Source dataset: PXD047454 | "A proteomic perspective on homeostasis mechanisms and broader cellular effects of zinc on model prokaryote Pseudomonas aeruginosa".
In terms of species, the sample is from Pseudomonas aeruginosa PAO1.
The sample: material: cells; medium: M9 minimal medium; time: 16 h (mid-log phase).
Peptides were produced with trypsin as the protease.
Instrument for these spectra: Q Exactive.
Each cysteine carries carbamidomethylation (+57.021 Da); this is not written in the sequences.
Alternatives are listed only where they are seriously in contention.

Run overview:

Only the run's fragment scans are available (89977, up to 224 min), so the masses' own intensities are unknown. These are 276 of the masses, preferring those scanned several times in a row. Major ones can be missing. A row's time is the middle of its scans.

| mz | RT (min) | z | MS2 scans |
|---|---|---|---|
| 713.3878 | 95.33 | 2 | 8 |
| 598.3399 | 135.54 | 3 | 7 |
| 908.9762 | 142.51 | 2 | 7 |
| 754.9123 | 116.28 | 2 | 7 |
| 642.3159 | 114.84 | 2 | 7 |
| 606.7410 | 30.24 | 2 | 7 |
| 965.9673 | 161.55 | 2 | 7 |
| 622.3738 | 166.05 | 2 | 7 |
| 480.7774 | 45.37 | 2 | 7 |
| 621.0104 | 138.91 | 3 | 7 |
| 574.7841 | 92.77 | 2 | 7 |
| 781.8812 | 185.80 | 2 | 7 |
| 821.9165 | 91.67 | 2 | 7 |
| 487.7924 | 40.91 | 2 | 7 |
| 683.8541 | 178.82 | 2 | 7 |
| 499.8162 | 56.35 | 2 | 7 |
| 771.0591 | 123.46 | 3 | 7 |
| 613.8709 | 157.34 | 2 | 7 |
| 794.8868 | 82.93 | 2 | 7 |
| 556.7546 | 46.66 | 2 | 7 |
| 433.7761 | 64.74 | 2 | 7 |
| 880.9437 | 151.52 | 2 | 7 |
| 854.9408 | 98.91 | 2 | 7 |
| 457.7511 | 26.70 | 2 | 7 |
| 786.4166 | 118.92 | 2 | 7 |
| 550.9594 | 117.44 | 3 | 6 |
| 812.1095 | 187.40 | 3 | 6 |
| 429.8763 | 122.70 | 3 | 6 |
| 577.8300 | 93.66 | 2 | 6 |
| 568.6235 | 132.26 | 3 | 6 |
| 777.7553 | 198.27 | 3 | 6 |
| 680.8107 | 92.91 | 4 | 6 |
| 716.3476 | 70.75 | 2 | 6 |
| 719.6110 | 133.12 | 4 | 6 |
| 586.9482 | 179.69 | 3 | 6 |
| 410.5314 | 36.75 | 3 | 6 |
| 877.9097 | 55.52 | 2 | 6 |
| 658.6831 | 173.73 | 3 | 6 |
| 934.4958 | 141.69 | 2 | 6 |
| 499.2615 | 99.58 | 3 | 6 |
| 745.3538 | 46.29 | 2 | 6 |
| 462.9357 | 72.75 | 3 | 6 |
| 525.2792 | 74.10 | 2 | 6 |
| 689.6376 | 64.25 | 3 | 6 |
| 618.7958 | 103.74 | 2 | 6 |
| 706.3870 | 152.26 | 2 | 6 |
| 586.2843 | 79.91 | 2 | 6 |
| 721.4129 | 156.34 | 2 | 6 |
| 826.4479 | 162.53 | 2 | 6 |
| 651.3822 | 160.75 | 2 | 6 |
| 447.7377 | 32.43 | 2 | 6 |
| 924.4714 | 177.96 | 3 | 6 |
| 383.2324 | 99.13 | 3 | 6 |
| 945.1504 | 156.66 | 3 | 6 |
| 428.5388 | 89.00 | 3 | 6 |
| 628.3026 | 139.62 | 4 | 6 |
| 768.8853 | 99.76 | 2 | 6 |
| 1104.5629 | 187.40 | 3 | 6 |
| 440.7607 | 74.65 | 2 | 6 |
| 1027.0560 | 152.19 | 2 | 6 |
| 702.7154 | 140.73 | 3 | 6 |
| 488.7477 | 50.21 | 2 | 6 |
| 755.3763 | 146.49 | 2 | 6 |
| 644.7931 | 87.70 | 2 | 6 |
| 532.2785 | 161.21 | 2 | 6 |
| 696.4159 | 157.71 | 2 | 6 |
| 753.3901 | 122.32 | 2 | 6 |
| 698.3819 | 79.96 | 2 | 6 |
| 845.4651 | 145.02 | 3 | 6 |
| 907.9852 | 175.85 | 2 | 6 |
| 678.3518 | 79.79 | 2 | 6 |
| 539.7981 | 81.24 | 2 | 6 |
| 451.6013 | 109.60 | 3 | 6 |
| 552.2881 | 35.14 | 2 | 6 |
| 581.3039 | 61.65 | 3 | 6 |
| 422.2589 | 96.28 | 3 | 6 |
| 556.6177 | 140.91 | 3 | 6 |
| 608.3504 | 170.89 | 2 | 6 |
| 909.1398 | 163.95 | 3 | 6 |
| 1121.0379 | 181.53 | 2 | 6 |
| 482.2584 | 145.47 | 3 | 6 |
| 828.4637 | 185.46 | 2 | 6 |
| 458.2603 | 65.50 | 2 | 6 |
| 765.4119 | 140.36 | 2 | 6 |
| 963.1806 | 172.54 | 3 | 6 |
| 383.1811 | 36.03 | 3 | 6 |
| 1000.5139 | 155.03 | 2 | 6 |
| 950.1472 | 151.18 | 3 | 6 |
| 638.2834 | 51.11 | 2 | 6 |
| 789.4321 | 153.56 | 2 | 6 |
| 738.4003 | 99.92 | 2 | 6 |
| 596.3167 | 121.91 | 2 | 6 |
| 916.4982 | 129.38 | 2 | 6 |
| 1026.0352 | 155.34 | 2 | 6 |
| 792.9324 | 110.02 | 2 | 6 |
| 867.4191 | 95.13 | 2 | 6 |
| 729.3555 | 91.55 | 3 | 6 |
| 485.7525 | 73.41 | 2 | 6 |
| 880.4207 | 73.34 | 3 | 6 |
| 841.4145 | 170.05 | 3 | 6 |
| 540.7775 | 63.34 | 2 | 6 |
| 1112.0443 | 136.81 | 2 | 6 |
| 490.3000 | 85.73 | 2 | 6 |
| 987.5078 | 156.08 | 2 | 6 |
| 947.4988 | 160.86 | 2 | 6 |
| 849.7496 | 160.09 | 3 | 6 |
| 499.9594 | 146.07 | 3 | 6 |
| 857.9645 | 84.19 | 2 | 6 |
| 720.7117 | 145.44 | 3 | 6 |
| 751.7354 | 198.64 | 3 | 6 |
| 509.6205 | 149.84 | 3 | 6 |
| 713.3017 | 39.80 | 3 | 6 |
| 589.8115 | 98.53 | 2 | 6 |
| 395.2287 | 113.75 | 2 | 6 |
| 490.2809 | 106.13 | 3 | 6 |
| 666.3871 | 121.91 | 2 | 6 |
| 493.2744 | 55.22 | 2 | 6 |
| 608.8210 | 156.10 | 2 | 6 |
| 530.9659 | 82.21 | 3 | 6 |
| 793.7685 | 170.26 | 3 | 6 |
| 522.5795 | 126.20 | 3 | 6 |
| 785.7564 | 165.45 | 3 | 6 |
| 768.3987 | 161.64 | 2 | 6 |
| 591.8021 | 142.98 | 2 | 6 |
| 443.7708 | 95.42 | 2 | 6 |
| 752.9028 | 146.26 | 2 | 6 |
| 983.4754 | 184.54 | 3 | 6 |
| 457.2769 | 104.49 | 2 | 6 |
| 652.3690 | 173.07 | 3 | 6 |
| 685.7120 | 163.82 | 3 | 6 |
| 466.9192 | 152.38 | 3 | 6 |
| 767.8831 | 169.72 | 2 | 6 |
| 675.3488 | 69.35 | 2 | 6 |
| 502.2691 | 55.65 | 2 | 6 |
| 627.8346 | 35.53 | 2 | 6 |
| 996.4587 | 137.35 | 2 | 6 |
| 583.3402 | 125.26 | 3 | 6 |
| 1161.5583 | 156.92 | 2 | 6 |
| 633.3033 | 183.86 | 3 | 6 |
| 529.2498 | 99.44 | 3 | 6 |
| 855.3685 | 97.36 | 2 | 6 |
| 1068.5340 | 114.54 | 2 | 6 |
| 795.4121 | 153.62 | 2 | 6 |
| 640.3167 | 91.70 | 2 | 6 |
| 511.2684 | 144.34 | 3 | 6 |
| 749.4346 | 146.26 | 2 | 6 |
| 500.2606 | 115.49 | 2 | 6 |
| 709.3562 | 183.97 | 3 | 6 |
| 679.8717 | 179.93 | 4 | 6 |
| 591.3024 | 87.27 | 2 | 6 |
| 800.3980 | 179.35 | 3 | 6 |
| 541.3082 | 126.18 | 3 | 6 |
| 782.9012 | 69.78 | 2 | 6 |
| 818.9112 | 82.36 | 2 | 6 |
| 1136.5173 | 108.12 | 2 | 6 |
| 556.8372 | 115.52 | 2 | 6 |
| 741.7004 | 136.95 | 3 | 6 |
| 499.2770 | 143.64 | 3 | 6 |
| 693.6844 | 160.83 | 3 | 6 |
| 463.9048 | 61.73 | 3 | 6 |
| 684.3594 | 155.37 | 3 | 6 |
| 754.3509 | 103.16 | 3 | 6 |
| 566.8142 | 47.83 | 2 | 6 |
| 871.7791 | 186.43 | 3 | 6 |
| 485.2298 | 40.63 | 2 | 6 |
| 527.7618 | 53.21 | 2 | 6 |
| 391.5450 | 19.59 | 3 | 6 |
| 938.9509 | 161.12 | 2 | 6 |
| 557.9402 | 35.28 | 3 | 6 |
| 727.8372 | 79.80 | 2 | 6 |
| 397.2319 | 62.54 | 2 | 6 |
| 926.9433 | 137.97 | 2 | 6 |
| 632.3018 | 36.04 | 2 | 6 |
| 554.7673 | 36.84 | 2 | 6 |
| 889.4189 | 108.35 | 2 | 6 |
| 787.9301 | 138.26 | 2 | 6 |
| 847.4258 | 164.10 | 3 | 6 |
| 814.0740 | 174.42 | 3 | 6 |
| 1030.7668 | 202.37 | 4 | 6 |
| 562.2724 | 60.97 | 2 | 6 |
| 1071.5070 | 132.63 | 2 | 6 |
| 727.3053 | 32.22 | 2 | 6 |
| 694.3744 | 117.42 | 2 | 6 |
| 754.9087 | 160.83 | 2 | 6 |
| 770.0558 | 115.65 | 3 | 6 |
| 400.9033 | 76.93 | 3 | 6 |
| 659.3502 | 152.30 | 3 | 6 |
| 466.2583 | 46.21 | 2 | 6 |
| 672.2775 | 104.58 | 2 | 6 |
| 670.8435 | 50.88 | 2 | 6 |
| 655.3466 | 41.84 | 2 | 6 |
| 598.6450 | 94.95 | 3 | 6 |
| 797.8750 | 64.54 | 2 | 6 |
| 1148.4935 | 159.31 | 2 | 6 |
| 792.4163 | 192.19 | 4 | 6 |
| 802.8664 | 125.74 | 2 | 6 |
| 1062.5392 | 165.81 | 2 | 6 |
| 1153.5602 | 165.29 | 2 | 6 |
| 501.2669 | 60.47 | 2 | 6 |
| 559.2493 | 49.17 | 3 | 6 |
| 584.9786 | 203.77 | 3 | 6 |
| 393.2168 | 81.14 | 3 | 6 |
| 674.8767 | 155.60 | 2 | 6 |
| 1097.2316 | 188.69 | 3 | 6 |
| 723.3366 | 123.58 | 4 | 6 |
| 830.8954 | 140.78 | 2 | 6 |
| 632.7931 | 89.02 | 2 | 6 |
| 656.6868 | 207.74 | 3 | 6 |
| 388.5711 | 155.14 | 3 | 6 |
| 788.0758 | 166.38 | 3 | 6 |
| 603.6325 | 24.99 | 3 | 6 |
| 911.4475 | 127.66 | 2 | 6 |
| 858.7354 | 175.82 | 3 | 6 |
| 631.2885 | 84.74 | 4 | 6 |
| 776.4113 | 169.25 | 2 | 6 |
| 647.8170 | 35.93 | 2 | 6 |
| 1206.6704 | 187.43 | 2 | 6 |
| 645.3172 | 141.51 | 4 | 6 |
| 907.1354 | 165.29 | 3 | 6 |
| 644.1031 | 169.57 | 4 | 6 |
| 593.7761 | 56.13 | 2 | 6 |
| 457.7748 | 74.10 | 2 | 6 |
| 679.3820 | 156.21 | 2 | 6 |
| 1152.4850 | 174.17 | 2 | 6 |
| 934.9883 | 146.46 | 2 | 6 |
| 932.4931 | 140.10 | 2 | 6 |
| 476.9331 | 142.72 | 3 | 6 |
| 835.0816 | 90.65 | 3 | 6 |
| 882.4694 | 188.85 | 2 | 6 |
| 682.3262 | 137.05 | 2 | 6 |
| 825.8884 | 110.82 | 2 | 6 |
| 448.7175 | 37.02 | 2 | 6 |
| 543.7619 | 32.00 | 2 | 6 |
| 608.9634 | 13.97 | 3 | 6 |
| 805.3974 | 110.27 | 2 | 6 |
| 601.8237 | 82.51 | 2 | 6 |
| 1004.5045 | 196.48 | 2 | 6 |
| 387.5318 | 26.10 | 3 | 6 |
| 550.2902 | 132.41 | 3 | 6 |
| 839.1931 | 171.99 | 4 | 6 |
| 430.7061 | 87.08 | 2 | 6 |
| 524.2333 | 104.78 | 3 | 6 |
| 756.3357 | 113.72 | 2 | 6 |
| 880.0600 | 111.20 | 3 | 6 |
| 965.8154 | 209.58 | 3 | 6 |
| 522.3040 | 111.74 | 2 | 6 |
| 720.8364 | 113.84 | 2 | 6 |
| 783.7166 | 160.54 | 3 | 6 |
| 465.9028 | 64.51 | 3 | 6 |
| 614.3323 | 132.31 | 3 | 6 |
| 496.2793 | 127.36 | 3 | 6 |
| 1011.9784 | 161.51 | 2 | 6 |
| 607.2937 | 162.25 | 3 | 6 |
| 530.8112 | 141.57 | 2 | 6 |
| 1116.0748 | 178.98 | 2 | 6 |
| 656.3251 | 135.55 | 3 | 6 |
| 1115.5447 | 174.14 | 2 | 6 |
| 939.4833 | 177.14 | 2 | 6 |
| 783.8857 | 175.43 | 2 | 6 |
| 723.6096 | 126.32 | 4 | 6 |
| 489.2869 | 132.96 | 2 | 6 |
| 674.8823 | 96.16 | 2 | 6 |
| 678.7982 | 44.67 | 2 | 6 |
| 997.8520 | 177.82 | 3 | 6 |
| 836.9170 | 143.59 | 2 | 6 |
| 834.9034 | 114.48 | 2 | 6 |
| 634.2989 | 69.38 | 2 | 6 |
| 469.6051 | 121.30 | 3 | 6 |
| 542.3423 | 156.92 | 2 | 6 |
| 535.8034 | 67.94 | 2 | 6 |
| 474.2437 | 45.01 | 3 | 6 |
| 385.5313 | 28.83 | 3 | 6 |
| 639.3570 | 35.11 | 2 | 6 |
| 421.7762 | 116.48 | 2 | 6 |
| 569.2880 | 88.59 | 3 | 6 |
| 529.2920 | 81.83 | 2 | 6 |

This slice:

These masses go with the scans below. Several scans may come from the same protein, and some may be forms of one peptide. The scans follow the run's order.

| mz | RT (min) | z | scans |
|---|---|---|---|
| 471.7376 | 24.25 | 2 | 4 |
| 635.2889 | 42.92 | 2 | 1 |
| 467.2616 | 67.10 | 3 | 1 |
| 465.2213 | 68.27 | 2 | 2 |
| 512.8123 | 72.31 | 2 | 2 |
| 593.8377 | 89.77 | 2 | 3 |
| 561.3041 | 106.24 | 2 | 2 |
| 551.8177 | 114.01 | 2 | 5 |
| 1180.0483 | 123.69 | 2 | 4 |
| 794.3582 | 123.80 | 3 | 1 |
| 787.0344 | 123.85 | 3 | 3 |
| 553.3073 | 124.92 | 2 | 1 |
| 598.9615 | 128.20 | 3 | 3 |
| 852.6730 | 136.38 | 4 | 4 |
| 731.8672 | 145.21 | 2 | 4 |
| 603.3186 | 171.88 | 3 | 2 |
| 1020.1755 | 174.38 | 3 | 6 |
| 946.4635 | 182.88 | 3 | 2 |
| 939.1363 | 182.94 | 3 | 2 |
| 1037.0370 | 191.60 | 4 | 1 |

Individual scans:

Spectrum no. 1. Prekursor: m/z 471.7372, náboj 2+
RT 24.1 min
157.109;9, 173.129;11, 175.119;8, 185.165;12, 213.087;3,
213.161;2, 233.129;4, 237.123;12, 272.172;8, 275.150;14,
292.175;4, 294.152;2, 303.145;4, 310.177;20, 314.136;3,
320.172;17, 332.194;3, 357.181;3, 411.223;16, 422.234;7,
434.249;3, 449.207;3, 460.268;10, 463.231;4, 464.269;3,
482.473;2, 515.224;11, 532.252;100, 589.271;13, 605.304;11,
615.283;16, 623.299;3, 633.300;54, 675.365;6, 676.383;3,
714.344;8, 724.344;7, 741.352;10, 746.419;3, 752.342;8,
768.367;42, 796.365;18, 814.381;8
Sequences that fit:
1. RYPDTYK (almost certain, 98%)
Source protein: Uncharacterized protein PA3922 (PA3922, Q9HX91)
Interpreted peaks:
310.177  y2
411.223  y3
623.299  y5
320.172  b2
532.252  b4
633.300  b5
796.365  b6
303.145  b2-NH3
515.224  b4-NH3
615.283  b5-H2O
292.175  a2
605.304  a5
768.367  a6
213.087  PD internal
314.136  PDT internal

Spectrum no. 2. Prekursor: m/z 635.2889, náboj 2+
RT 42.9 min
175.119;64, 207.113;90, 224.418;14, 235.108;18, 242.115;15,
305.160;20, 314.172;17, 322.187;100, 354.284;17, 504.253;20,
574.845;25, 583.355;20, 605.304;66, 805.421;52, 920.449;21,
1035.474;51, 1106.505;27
Sequences that fit:
1. YACM(+15.99)PAASGGLR (highly likely, 90%)
Source protein: Carbonic anhydrase 2 (A0A6H0JJF9)
Interpreted peaks:
175.119  y1
1035.474  y10
1106.505  y11
235.108  b2
207.113  a2

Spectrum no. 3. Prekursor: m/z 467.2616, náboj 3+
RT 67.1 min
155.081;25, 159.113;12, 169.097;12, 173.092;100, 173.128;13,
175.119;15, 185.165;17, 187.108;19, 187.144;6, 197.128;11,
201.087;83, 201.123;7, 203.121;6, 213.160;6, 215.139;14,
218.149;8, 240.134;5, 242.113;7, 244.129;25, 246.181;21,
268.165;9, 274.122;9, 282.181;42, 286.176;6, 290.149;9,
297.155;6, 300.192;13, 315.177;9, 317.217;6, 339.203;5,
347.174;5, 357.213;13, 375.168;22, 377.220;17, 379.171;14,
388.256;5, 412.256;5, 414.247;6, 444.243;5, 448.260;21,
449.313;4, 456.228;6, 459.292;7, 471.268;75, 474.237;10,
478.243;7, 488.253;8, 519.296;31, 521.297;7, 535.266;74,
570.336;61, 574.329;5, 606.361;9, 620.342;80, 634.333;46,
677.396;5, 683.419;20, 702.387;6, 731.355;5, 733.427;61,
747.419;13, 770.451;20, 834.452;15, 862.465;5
Sequences that fit:
1. SATVPAAVQEAAKR via the M+1 peak (about even, 45%)
Source protein: Uncharacterized protein PA3922 (PA3922, Q9HX91), if the peptide is right
Interpreted peaks:
175.119  y1
574.329  y5
702.387  y6
570.336  y11++
242.113  b3-H2O

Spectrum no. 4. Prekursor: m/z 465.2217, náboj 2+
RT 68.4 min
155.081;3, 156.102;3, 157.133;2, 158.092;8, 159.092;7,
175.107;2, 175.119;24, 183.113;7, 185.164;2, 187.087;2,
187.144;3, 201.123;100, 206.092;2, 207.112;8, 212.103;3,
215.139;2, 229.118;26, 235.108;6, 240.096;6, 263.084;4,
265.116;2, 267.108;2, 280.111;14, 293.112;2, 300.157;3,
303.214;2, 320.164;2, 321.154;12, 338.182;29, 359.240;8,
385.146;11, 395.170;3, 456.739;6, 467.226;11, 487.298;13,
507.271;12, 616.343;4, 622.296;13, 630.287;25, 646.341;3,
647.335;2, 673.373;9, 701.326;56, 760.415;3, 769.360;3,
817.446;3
Sequences that fit:
1. DLAYEYR (almost certain, 99%)
Source protein: Carbonic anhydrase 2 (A0A6H0JJF9)
Interpreted peaks:
175.119  y1
338.182  y2
467.226  y3
630.287  y4
701.326  y5
229.118  b2
300.157  b3
158.092  y1-NH3
321.154  y2-NH3
201.123  a2
207.112  AY-CO internal
235.108  AY internal
265.116  YE-CO internal
293.112  YE internal

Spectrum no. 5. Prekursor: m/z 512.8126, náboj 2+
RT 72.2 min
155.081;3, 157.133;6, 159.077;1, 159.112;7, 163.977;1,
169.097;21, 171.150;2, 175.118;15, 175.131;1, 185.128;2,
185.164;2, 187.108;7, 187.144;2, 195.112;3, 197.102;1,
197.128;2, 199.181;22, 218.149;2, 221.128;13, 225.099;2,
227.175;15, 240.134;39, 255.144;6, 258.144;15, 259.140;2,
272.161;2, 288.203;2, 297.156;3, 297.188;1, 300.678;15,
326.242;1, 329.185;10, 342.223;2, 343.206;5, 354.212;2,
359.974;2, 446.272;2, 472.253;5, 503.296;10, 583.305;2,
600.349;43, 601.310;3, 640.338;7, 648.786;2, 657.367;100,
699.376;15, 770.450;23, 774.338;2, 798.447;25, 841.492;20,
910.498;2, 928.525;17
Sequences that fit:
1. LIVVQEAPR (highly likely, 95%)
Source protein: Cyclic-di-GMP receptor FimW (fimW, Q9HUK7)
Interpreted peaks:
175.118  y1
343.206  y3
472.253  y4
699.376  y6
798.447  y7
227.175  b2
326.242  b3
255.144  y2-NH3
199.181  a2

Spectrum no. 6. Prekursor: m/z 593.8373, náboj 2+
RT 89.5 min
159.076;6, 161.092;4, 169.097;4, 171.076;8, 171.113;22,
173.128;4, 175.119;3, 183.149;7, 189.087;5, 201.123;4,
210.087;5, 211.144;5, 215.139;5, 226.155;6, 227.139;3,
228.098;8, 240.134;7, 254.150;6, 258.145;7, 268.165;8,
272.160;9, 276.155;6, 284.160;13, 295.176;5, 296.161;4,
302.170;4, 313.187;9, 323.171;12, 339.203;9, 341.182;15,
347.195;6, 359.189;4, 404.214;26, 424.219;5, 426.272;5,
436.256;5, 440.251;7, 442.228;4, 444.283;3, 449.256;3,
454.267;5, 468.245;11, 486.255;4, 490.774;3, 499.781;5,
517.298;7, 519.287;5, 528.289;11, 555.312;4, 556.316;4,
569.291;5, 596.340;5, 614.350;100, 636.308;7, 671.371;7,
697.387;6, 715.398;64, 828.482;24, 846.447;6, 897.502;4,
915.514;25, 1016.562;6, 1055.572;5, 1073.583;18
Sequences that fit:
1. LGTSLTPLGAEK (almost certain, 99%)
Source protein: Uncharacterized protein PA3922 (PA3922, Q9HX91)
Interpreted peaks:
276.155  y2
347.195  y3
404.214  y4
517.298  y5
614.350  y6
715.398  y7
828.482  y8
915.514  y9
1016.562  y10
1073.583  y11
171.113  b2
272.160  b3
359.189  b4
258.145  y2-H2O
596.340  y6-H2O
697.387  y7-H2O
897.502  y9-H2O
449.256  y9-H2O++
499.781  y10-H2O++
1055.572  y11-H2O
528.289  y11-H2O++
254.150  b3-H2O
341.182  b4-H2O
454.267  b5-H2O
555.312  b6-H2O
159.076  GT internal
161.092  TS-CO internal
171.076  TS-H2O internal
173.128  SL-CO internal
183.149  PL-CO internal
189.087  TS internal
201.123  SL internal
211.144  PL internal
215.139  LT internal
268.165  PLG internal
284.160  TSL-H2O internal
302.170  TSL internal
339.203  PLGA internal
468.245  PLGAE internal

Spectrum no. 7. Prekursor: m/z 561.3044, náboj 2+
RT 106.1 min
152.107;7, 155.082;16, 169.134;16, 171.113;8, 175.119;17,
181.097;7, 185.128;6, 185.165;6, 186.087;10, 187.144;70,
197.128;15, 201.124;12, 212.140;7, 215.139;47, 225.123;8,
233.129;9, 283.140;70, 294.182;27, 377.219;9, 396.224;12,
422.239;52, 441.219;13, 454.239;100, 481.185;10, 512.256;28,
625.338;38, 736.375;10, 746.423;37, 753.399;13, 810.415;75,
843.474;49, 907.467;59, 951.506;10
Sequences that fit:
1. LTPGQLAM(+15.99)FK (almost certain, 99%)
Source protein: Uncharacterized protein PA3922 (PA3922, Q9HX91)
Interpreted peaks:
294.182  y2
441.219  y3
512.256  y4
625.338  y5
753.399  y6
810.415  y7
907.467  y8
454.239  y8++
215.139  b2
377.219  y3-CH4SO
736.375  y6-NH3
746.423  y7-CH4SO
843.474  y8-CH4SO
422.239  y8-CH4SO++
197.128  b2-H2O
187.144  a2
155.082  PG internal
185.128  LA internal
186.087  GQ internal
283.140  PGQ internal
396.224  PGQL internal

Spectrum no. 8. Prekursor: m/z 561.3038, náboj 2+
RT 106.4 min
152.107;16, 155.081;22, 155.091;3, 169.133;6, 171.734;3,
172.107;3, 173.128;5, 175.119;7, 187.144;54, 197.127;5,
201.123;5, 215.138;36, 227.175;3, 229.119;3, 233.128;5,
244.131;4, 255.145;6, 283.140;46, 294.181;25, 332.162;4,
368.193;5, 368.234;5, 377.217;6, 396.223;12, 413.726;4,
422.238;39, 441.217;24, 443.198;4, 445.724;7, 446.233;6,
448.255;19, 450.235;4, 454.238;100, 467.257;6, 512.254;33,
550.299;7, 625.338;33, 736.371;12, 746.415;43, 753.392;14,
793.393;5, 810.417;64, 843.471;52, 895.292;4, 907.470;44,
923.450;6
The same precursor as scan 7 and at about the same time. Recurring here: scan 7's y2, y3, y4, y5, y6, y7, y8 and y8++.
Sequences that fit:
1. LTPGQLAM(+15.99)FK (almost certain, 99%)
Source protein: Uncharacterized protein PA3922 (PA3922, Q9HX91)
Interpreted peaks:
294.181  y2
441.217  y3
512.254  y4
625.338  y5
753.392  y6
810.417  y7
907.470  y8
454.238  y8++
215.138  b2
377.217  y3-CH4SO
448.255  y4-CH4SO
736.371  y6-NH3
746.415  y7-CH4SO
793.393  y7-NH3
843.471  y8-CH4SO
422.238  y8-CH4SO++
445.724  y8-NH3++
197.127  b2-H2O
187.144  a2
155.081  PG internal
283.140  PGQ internal
332.162  LAM(+15.99) internal
396.223  PGQL internal
467.257  PGQLA internal

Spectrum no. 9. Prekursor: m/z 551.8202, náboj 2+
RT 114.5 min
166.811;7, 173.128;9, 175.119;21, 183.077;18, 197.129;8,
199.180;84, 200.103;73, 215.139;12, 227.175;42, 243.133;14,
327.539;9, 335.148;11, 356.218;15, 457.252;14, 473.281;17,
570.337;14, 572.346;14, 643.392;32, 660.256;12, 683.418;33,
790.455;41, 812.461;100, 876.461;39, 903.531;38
Sequences that fit:
1. AQLFAVGIQR (almost certain, 99%)
Source protein: Cyclic-di-GMP receptor FimW (fimW, Q9HUK7)
Interpreted peaks:
175.119  y1
473.281  y4
572.346  y5
643.392  y6
790.455  y7
903.531  y8
200.103  b2
183.077  b2-NH3

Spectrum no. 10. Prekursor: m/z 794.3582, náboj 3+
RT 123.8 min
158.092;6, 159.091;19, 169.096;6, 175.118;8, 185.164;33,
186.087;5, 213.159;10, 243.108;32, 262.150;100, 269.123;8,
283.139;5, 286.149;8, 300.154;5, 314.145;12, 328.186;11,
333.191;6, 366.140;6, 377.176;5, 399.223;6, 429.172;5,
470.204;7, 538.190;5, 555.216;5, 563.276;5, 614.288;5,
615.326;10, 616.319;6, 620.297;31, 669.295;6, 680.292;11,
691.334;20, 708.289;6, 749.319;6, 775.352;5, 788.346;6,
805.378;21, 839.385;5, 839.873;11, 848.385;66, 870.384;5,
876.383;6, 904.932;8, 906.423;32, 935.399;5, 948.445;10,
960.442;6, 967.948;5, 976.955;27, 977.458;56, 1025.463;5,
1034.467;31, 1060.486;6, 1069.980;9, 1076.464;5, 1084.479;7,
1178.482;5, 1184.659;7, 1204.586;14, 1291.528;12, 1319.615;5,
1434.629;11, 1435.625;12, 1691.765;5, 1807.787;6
Sequences that fit: not identified

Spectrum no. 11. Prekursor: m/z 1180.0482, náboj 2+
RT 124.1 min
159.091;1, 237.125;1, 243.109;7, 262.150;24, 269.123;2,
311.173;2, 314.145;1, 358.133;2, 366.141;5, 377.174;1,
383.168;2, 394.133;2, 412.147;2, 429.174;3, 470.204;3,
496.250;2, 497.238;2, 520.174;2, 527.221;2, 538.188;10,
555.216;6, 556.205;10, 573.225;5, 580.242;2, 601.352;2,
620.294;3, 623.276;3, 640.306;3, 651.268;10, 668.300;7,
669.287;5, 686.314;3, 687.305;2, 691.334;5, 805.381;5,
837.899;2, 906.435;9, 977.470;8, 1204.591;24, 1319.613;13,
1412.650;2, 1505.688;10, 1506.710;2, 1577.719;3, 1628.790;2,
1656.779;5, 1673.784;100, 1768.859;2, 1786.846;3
Sequences that fit:
1. AGNADGSIPAWDGGLATNAGSVDSR (almost certain, 99%)
Source protein: Uncharacterized protein PA3922 (PA3922, Q9HX91)
Interpreted peaks:
262.150  y2
377.174  y3
620.294  y6
691.334  y7
805.381  y8
906.435  y9
977.470  y10
1204.591  y13
1319.613  y14
1505.688  y15
1673.784  y17
1786.846  y18
243.109  b3
314.145  b4
429.174  b5
573.225  b7
686.314  b8
1656.779  y17-NH3
1768.859  y18-H2O
412.147  b5-NH3
555.216  b7-H2O
556.205  b7-NH3
668.300  b8-H2O
669.287  b8-NH3
358.133  GNAD internal
470.204  PAWD internal
527.221  PAWDG internal
159.091  imm. W

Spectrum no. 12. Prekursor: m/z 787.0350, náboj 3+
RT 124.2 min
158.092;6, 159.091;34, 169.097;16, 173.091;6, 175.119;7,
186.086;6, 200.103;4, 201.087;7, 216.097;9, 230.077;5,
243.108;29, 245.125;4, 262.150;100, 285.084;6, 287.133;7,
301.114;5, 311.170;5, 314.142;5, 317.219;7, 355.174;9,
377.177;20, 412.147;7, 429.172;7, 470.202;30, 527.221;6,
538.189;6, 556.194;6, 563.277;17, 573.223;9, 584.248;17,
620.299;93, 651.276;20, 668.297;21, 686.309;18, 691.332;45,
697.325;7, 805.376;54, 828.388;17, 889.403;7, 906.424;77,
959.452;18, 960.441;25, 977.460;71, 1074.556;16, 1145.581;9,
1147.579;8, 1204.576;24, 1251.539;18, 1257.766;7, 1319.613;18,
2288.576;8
The same neutral mass as scan 11, in a different charge state and at about the same time. Shared peaks include scan 11's y2, y3, y6, y7, y8, y9, y10 and y14.
Sequences that fit:
1. AGNADGSIPAWDGGLATNAGSVDSR (almost certain, 99%)
Source protein: Uncharacterized protein PA3922 (PA3922, Q9HX91)
Interpreted peaks:
175.119  y1
262.150  y2
377.177  y3
563.277  y5
620.299  y6
691.332  y7
805.376  y8
906.424  y9
977.460  y10
1319.613  y14
243.108  b3
314.142  b4
429.172  b5
573.223  b7
686.309  b8
158.092  y1-NH3
245.125  y2-NH3
889.403  y9-NH3
959.452  y10-H2O
960.441  y10-NH3
828.388  y17-H2O++
412.147  b5-NH3
556.194  b7-NH3
668.297  b8-H2O
1251.539  b14-H2O
169.097  PA internal
173.091  AT internal
186.086  NA internal
216.097  TN internal
230.077  DGG internal
287.133  ATN internal
301.114  NAD internal
355.174  PAW internal
470.202  PAWD internal
527.221  PAWDG internal
584.248  PAWDGG internal
159.091  imm. W

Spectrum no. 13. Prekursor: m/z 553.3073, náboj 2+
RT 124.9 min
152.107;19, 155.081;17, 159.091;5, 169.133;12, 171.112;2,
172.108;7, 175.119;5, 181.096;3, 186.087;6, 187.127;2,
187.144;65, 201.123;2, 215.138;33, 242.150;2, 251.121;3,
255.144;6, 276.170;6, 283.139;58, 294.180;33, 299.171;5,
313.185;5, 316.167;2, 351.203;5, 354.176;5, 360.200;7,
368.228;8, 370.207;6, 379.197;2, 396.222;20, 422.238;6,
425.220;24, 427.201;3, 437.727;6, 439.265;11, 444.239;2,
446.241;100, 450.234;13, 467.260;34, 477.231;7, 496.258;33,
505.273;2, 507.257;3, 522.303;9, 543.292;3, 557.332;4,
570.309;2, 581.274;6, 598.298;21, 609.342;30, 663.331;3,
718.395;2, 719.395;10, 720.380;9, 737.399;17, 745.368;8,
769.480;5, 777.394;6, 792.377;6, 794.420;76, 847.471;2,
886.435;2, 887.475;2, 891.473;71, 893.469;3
Relative to scan 8, the neutral mass is about 15.99 Da lighter. Shared peaks include that scan's b2 and y2. Moved by the same mass: scan 8's y3 to 425.220, y4 to 496.258, y5 to 609.342, y6 to 737.399, y7 to 794.420.
Sequences that fit:
1. LTPGQLAMFK (almost certain, 99%)
Source protein: Uncharacterized protein PA3922 (PA3922, Q9HX91)
Interpreted peaks:
294.180  y2
425.220  y3
496.258  y4
609.342  y5
737.399  y6
794.420  y7
891.473  y8
446.241  y8++
215.138  b2
276.170  y2-H2O
720.380  y6-NH3
777.394  y7-NH3
437.727  y8-NH3++
351.203  b4-H2O
187.144  a2
155.081  PG internal
186.087  GQ internal
242.150  QL internal
283.139  PGQ internal
299.171  GQL internal
313.185  QLA internal
316.167  LAM internal
370.207  GQLA internal
396.222  PGQL internal
467.260  PGQLA internal
598.298  PGQLAM internal

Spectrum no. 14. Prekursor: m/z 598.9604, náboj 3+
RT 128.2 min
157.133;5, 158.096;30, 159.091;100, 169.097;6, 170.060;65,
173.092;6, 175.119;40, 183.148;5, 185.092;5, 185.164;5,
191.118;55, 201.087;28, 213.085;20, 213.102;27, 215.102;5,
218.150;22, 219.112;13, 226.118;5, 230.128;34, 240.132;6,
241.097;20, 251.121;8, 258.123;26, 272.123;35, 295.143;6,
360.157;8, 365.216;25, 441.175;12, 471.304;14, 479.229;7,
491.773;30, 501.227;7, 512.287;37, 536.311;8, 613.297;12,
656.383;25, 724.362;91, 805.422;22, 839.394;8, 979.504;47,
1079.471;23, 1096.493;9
Sequences that fit:
1. WAEAIKQEDPDFFAK (almost certain, 99%)
Source protein: Carbonic anhydrase 2 (A0A6H0JJF9)
Interpreted peaks:
218.150  y2
365.216  y3
512.287  y4
724.362  y6
839.394  y7
1096.493  y9
258.123  b2
1079.471  y9-NH3
230.128  a2
272.123  AEA internal
360.157  PDF internal
501.227  KQED internal
159.091  imm. W

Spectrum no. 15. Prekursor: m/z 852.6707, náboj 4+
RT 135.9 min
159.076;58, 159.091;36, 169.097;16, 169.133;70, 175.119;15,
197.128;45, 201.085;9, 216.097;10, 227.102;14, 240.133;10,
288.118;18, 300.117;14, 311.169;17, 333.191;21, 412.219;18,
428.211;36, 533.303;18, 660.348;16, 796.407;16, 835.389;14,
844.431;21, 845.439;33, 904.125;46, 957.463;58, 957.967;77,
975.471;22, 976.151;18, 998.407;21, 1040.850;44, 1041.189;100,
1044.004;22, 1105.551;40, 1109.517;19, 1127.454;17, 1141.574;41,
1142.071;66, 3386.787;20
Sequences that fit:
1. SAEPVNTPSDKPVTAPVARPPAGEEDFDSLWK (highly likely, 90%)
Source protein: Cyclic-di-GMP receptor FimW (fimW, Q9HUK7)
Interpreted peaks:
333.191  y2
533.303  y4
957.463  y17++
1141.574  y21++
975.471  y27+++
1040.850  y29+++
159.076  b2
288.118  b3
796.407  b16++
1109.517  b11-NH3
300.117  PSD internal
311.169  PVN internal
412.219  PVNT internal
428.211  PSDK internal
159.091  imm. W
957.967  y17++ isotope
1041.189  y29+++ isotope
1142.071  y21++ isotope

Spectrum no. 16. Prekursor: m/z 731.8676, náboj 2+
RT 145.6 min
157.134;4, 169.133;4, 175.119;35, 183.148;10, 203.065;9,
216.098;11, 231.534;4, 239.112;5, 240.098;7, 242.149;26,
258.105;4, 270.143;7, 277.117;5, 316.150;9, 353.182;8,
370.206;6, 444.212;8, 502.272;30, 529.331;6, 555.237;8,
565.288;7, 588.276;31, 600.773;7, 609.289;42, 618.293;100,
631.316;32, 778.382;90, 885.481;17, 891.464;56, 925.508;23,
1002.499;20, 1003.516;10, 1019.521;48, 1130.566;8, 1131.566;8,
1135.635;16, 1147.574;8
Sequences that fit:
1. SDLQQLFENNVR (almost certain, 99%)
Source protein: Carbonic anhydrase 2 (A0A6H0JJF9)
Interpreted peaks:
175.119  y1
502.272  y4
631.316  y5
778.382  y6
891.464  y7
1019.521  y8
1147.574  y9
203.065  b2
316.150  b3
444.212  b4
1002.499  y8-NH3
1130.566  y9-NH3
565.288  y9-H2O++
555.237  b5-NH3
242.149  LQ internal
277.117  FE internal
370.206  LQQ internal
1131.566  y9-NH3 isotope

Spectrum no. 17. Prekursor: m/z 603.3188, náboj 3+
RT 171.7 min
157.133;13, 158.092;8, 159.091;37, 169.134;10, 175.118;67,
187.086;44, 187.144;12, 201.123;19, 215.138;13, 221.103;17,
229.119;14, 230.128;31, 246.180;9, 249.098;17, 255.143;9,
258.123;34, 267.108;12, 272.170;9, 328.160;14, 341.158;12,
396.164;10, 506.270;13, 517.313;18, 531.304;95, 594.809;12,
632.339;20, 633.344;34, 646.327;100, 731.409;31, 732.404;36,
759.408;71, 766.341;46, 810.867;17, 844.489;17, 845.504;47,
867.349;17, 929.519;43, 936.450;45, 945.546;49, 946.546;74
Sequences that fit:
1. ASLHNDQLGLIDGWLR (highly likely, 90%)
Source protein: Carbonic anhydrase 2 (A0A6H0JJF9)
Interpreted peaks:
175.118  y1
531.304  y4
646.327  y5
759.408  y6
929.519  y8
766.341  b7
936.450  b9
158.092  y1-NH3
201.123  SL internal
229.119  ID internal
159.091  imm. W

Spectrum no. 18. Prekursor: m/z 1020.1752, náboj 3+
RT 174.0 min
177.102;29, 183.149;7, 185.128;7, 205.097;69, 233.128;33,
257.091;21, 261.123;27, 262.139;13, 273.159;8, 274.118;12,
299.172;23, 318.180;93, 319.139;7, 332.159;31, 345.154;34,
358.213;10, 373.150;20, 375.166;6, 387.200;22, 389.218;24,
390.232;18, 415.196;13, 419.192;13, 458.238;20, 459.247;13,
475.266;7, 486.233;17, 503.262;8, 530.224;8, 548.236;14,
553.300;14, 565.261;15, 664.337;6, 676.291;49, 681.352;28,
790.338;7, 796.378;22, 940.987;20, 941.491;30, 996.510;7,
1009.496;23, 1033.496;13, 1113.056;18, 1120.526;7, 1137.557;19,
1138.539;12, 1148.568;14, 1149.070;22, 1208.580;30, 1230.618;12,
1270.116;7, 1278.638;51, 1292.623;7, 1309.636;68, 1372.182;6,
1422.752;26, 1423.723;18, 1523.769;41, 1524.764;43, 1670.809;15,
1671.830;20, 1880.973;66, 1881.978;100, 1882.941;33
Sequences that fit:
1. GFLANPYASEQPLFTITAQNVDQYKDK (almost certain, 99%)
Source protein: Uncharacterized protein PA3922 (PA3922, Q9HX91)
Interpreted peaks:
262.139  y2
390.232  y3
553.300  y4
681.352  y5
796.378  y6
1009.496  y8
1137.557  y9
1208.580  y10
1309.636  y11
1523.769  y13
1670.809  y14
1880.973  y16
940.987  y16++
1113.056  y19++
1148.568  y20++
1278.638  y22++
205.097  b2
318.180  b3
389.218  b4
503.262  b5
664.337  y5-NH3
1120.526  y9-NH3
1292.623  y11-NH3
996.510  y17-NH3++
1270.116  y22-NH3++
486.233  b5-NH3
177.102  a2
475.266  a5
185.128  LA internal
233.128  PY-CO internal
261.123  PY internal
299.172  LAN internal
332.159  PYA internal
358.213  PLF internal
375.166  NPY internal
415.196  TAQN internal
419.192  PYAS internal
548.236  PYASE internal
676.291  PYASEQ internal
941.491  y16++ isotope
1149.070  y20++ isotope
1524.764  y13 isotope
1881.978  y16 isotope

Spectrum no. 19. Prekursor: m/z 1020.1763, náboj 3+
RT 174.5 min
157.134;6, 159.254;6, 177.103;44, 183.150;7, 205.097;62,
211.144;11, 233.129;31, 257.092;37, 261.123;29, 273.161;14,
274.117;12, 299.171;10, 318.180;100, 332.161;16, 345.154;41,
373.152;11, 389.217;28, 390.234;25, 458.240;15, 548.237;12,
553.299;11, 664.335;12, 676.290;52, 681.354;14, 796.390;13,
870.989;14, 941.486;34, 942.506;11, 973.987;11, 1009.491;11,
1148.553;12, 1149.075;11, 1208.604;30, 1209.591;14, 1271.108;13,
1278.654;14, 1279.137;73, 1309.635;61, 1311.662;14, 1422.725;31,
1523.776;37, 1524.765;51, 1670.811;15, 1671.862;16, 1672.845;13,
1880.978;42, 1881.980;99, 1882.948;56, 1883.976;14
Same precursor as scan 18. Shared peaks include that scan's y8, y10, y11, y13, y14, y16, y20++ and y22++.
Sequences that fit:
1. GFLANPYASEQPLFTITAQNVDQYKDK (almost certain, 99%)
Source protein: Uncharacterized protein PA3922 (PA3922, Q9HX91)
Interpreted peaks:
390.234  y3
553.299  y4
681.354  y5
796.390  y6
1009.491  y8
1208.604  y10
1309.635  y11
1422.725  y12
1523.776  y13
1670.811  y14
1880.978  y16
1148.553  y20++
1278.654  y22++
205.097  b2
318.180  b3
389.217  b4
664.335  y5-NH3
177.103  a2
183.150  PL-CO internal
211.144  PL internal
233.129  PY-CO internal
261.123  PY internal
299.171  LAN internal
332.161  PYA internal
548.237  PYASE internal
676.290  PYASEQ internal

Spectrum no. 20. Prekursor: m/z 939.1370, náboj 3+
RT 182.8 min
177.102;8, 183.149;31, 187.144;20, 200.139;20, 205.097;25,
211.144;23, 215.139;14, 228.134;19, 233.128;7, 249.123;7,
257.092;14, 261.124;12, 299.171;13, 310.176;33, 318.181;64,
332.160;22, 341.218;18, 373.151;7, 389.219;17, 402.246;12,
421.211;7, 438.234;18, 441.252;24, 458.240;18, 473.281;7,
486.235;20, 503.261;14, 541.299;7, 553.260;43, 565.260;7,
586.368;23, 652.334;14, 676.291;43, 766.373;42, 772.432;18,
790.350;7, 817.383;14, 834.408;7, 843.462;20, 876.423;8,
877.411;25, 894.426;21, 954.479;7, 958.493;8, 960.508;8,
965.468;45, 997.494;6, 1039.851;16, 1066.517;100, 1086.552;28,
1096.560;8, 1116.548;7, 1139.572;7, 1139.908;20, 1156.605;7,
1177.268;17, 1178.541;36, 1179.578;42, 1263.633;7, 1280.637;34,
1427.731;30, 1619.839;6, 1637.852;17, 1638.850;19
Compared with scan 18, the neutral mass is about 243.11 Da lighter. Shared peaks include that scan's b2, b3, b4 and b5. Moved by the same mass: that scan's y5 to 438.234 (y3 here), y6 to 553.260 (y4 here), y8 to 766.373 (y6 here), y9 to 894.426 (y7 here), y10 to 965.468 (y8 here).
Sequences that fit:
1. GFLANPYASEQPLFTITAQNVDQYK (almost certain, 99%)
Source protein: Uncharacterized protein PA3922 (PA3922, Q9HX91)
Interpreted peaks:
310.176  y2
438.234  y3
553.260  y4
652.334  y5
766.373  y6
894.426  y7
965.468  y8
1066.517  y9
1280.637  y11
1427.731  y12
1637.852  y14
205.097  b2
318.181  b3
389.219  b4
503.261  b5
834.408  b8
1178.541  b11
421.211  y3-NH3
876.423  y7-H2O
877.411  y7-NH3
1263.633  y11-NH3
1619.839  y14-H2O
486.235  b5-NH3
817.383  b8-NH3
177.102  a2
183.149  PL-CO internal
187.144  TI-CO internal
211.144  PL internal
215.139  TI internal
233.128  PY-CO internal
249.123  FT internal
261.124  PY internal
299.171  LAN internal
332.160  PYA internal
676.291  PYASEQ internal
1638.850  y14 isotope

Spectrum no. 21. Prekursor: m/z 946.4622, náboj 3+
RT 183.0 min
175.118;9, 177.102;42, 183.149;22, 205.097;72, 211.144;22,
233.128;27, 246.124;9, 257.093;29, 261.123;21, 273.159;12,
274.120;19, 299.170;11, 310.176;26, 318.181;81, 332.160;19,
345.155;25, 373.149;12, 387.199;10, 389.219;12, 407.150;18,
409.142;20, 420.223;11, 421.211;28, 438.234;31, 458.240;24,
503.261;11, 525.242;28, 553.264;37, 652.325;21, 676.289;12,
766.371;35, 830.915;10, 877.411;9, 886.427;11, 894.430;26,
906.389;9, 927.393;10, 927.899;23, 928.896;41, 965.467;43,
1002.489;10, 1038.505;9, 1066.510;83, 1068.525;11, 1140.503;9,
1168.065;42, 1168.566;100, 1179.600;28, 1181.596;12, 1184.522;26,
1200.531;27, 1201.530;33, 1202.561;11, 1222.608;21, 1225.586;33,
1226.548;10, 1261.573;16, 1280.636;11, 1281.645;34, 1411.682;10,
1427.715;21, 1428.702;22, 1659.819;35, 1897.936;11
Relative to scan 20, this peptide measures about 21.98 Da heavier. Shared peaks include scan 20's y4, y5, y6, y7, y8, y9, y11 and y12. Shifted by that mass: that scan's b11 to 1200.531.
Sequences that fit:
1. GFLANPYASEQPLFTITAQNVDQYK, carrying a sodium ion in place of a proton (+21.982 Da) at an undetermined site (highly likely, 90%)
Source protein: Uncharacterized protein PA3922 (PA3922, Q9HX91)
Interpreted peaks:
310.176  y2
438.234  y3
553.264  y4
652.325  y5
766.371  y6
894.430  y7
965.467  y8
1066.510  y9
1179.600  y10
1280.636  y11
1427.715  y12
1002.489  y17++
1168.065  y20++
205.097  b2
318.181  b3
389.219  b4
503.261  b5
1200.531  b11
420.223  y3-H2O
421.211  y3-NH3
877.411  y7-NH3
177.102  a2
183.149  PL-CO internal
211.144  PL internal
233.128  PY-CO internal
261.123  PY internal
299.170  LAN internal
332.160  PYA internal
1168.566  y20++ isotope
1201.530  b11 isotope

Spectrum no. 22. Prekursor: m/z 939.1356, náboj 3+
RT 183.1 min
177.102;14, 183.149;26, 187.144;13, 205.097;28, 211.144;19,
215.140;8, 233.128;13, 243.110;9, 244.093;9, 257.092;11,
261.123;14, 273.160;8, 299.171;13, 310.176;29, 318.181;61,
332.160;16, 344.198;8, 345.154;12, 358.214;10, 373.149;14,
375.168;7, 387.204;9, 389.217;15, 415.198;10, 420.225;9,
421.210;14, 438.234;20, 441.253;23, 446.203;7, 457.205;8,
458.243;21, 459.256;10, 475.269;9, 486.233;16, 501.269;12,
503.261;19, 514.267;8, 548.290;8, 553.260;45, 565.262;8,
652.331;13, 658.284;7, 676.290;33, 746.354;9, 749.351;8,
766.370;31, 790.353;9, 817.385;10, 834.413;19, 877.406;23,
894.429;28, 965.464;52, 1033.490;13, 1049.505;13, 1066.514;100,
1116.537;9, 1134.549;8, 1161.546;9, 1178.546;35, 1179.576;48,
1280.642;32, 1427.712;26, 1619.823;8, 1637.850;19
The same precursor as scan 20 and at about the same time. Recurring here: scan 20's y5, y6, y7, y8, y9, y11, y12 and y14.
Sequences that fit:
1. GFLANPYASEQPLFTITAQNVDQYK (almost certain, 99%)
Source protein: Uncharacterized protein PA3922 (PA3922, Q9HX91)
Interpreted peaks:
310.176  y2
438.234  y3
553.260  y4
652.331  y5
766.370  y6
894.429  y7
965.464  y8
1066.514  y9
1280.642  y11
1427.712  y12
1637.850  y14
205.097  b2
318.181  b3
389.217  b4
503.261  b5
834.413  b8
1178.546  b11
420.225  y3-H2O
421.210  y3-NH3
749.351  y6-NH3
877.406  y7-NH3
486.233  b5-NH3
746.354  b7-NH3
817.385  b8-NH3
177.102  a2
475.269  a5
183.149  PL-CO internal
187.144  TI-CO internal
211.144  PL internal
215.140  TI internal
233.128  PY-CO internal
243.110  QN internal
244.093  DQ internal
261.123  PY internal
299.171  LAN internal
332.160  PYA internal
358.214  PLF internal
375.168  NPY internal
446.203  ANPY internal
457.205  QNVD internal
459.256  PLFT internal
676.290  PYASEQ internal

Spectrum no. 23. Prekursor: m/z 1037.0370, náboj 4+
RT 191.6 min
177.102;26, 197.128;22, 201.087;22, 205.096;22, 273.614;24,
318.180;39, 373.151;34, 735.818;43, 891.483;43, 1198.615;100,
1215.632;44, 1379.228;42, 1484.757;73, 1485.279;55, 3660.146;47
Sequences that fit:
1. GFLANPYASEQPLFTITAQNVDQYKDKLTPGQLAMFK (about even, 60%)
Source protein: Uncharacterized protein PA3922 (PA3922, Q9HX91), if the peptide is right
Interpreted peaks:
891.483  y8
1198.615  y21++
1379.228  y24++
205.096  b2
318.180  b3
177.102  a2

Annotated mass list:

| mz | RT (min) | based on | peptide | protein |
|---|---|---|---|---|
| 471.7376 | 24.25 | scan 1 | RYPDTYK | PA3922 |
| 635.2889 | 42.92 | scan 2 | YACM(+15.99)PAASGGLR | Carbonic anhydrase 2 (A0A6H0JJF9) |
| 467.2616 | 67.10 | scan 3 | SATVPAAVQEAAKR via the M+1 peak (only a guess) | PA3922, if the peptide is right |
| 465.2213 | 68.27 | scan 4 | DLAYEYR | Carbonic anhydrase 2 (A0A6H0JJF9) |
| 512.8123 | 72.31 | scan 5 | LIVVQEAPR | fimW |
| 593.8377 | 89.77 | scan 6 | LGTSLTPLGAEK | PA3922 |
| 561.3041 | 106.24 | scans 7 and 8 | LTPGQLAM(+15.99)FK | PA3922 |
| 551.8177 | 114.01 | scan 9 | AQLFAVGIQR | fimW |
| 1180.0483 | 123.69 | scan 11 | AGNADGSIPAWDGGLATNAGSVDSR | PA3922 |
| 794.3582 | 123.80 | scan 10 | unlabelled | - |
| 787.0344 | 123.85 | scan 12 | AGNADGSIPAWDGGLATNAGSVDSR | PA3922 |
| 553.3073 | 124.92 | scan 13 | LTPGQLAMFK | PA3922 |
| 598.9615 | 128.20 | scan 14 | WAEAIKQEDPDFFAK | Carbonic anhydrase 2 (A0A6H0JJF9) |
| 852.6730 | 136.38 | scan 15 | SAEPVNTPSDKPVTAPVARPPAGEEDFDSLWK | fimW |
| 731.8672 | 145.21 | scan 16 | SDLQQLFENNVR | Carbonic anhydrase 2 (A0A6H0JJF9) |
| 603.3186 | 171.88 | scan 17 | ASLHNDQLGLIDGWLR | Carbonic anhydrase 2 (A0A6H0JJF9) |
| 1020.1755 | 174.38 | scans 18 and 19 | GFLANPYASEQPLFTITAQNVDQYKDK | PA3922 |
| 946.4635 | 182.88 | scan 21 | GFLANPYASEQPLFTITAQNVDQYK with a sodium ion in place of a proton (+21.982 Da); the site is not settled | PA3922 |
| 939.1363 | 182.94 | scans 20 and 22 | GFLANPYASEQPLFTITAQNVDQYK | PA3922 |
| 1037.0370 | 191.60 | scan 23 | GFLANPYASEQPLFTITAQNVDQYKDKLTPGQLAMFK (uncertain) | PA3922, if the peptide is right |

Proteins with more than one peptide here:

- Scans 1, 6, 7, 8, 11, 12, 13, 18, 19, 20, 21 and 22: 6 peptides of Uncharacterized protein PA3922 (PA3922, Q9HX91). These scans cover residues 34-114 of its 455 residues. Scans 3 and 23 may belong here too.
- Scans 2, 4, 14, 16 and 17: 5 peptides of Carbonic anhydrase 2 (A0A6H0JJF9). These scans cover residues 68-79, 233-259, 337-352 and 356-362 of its 446 residues.
- Scans 5, 9 and 15: 3 peptides of Cyclic-di-GMP receptor FimW (fimW, Q9HUK7). These scans cover residues 119-127, 133-142 and 574-605 of its 607 residues.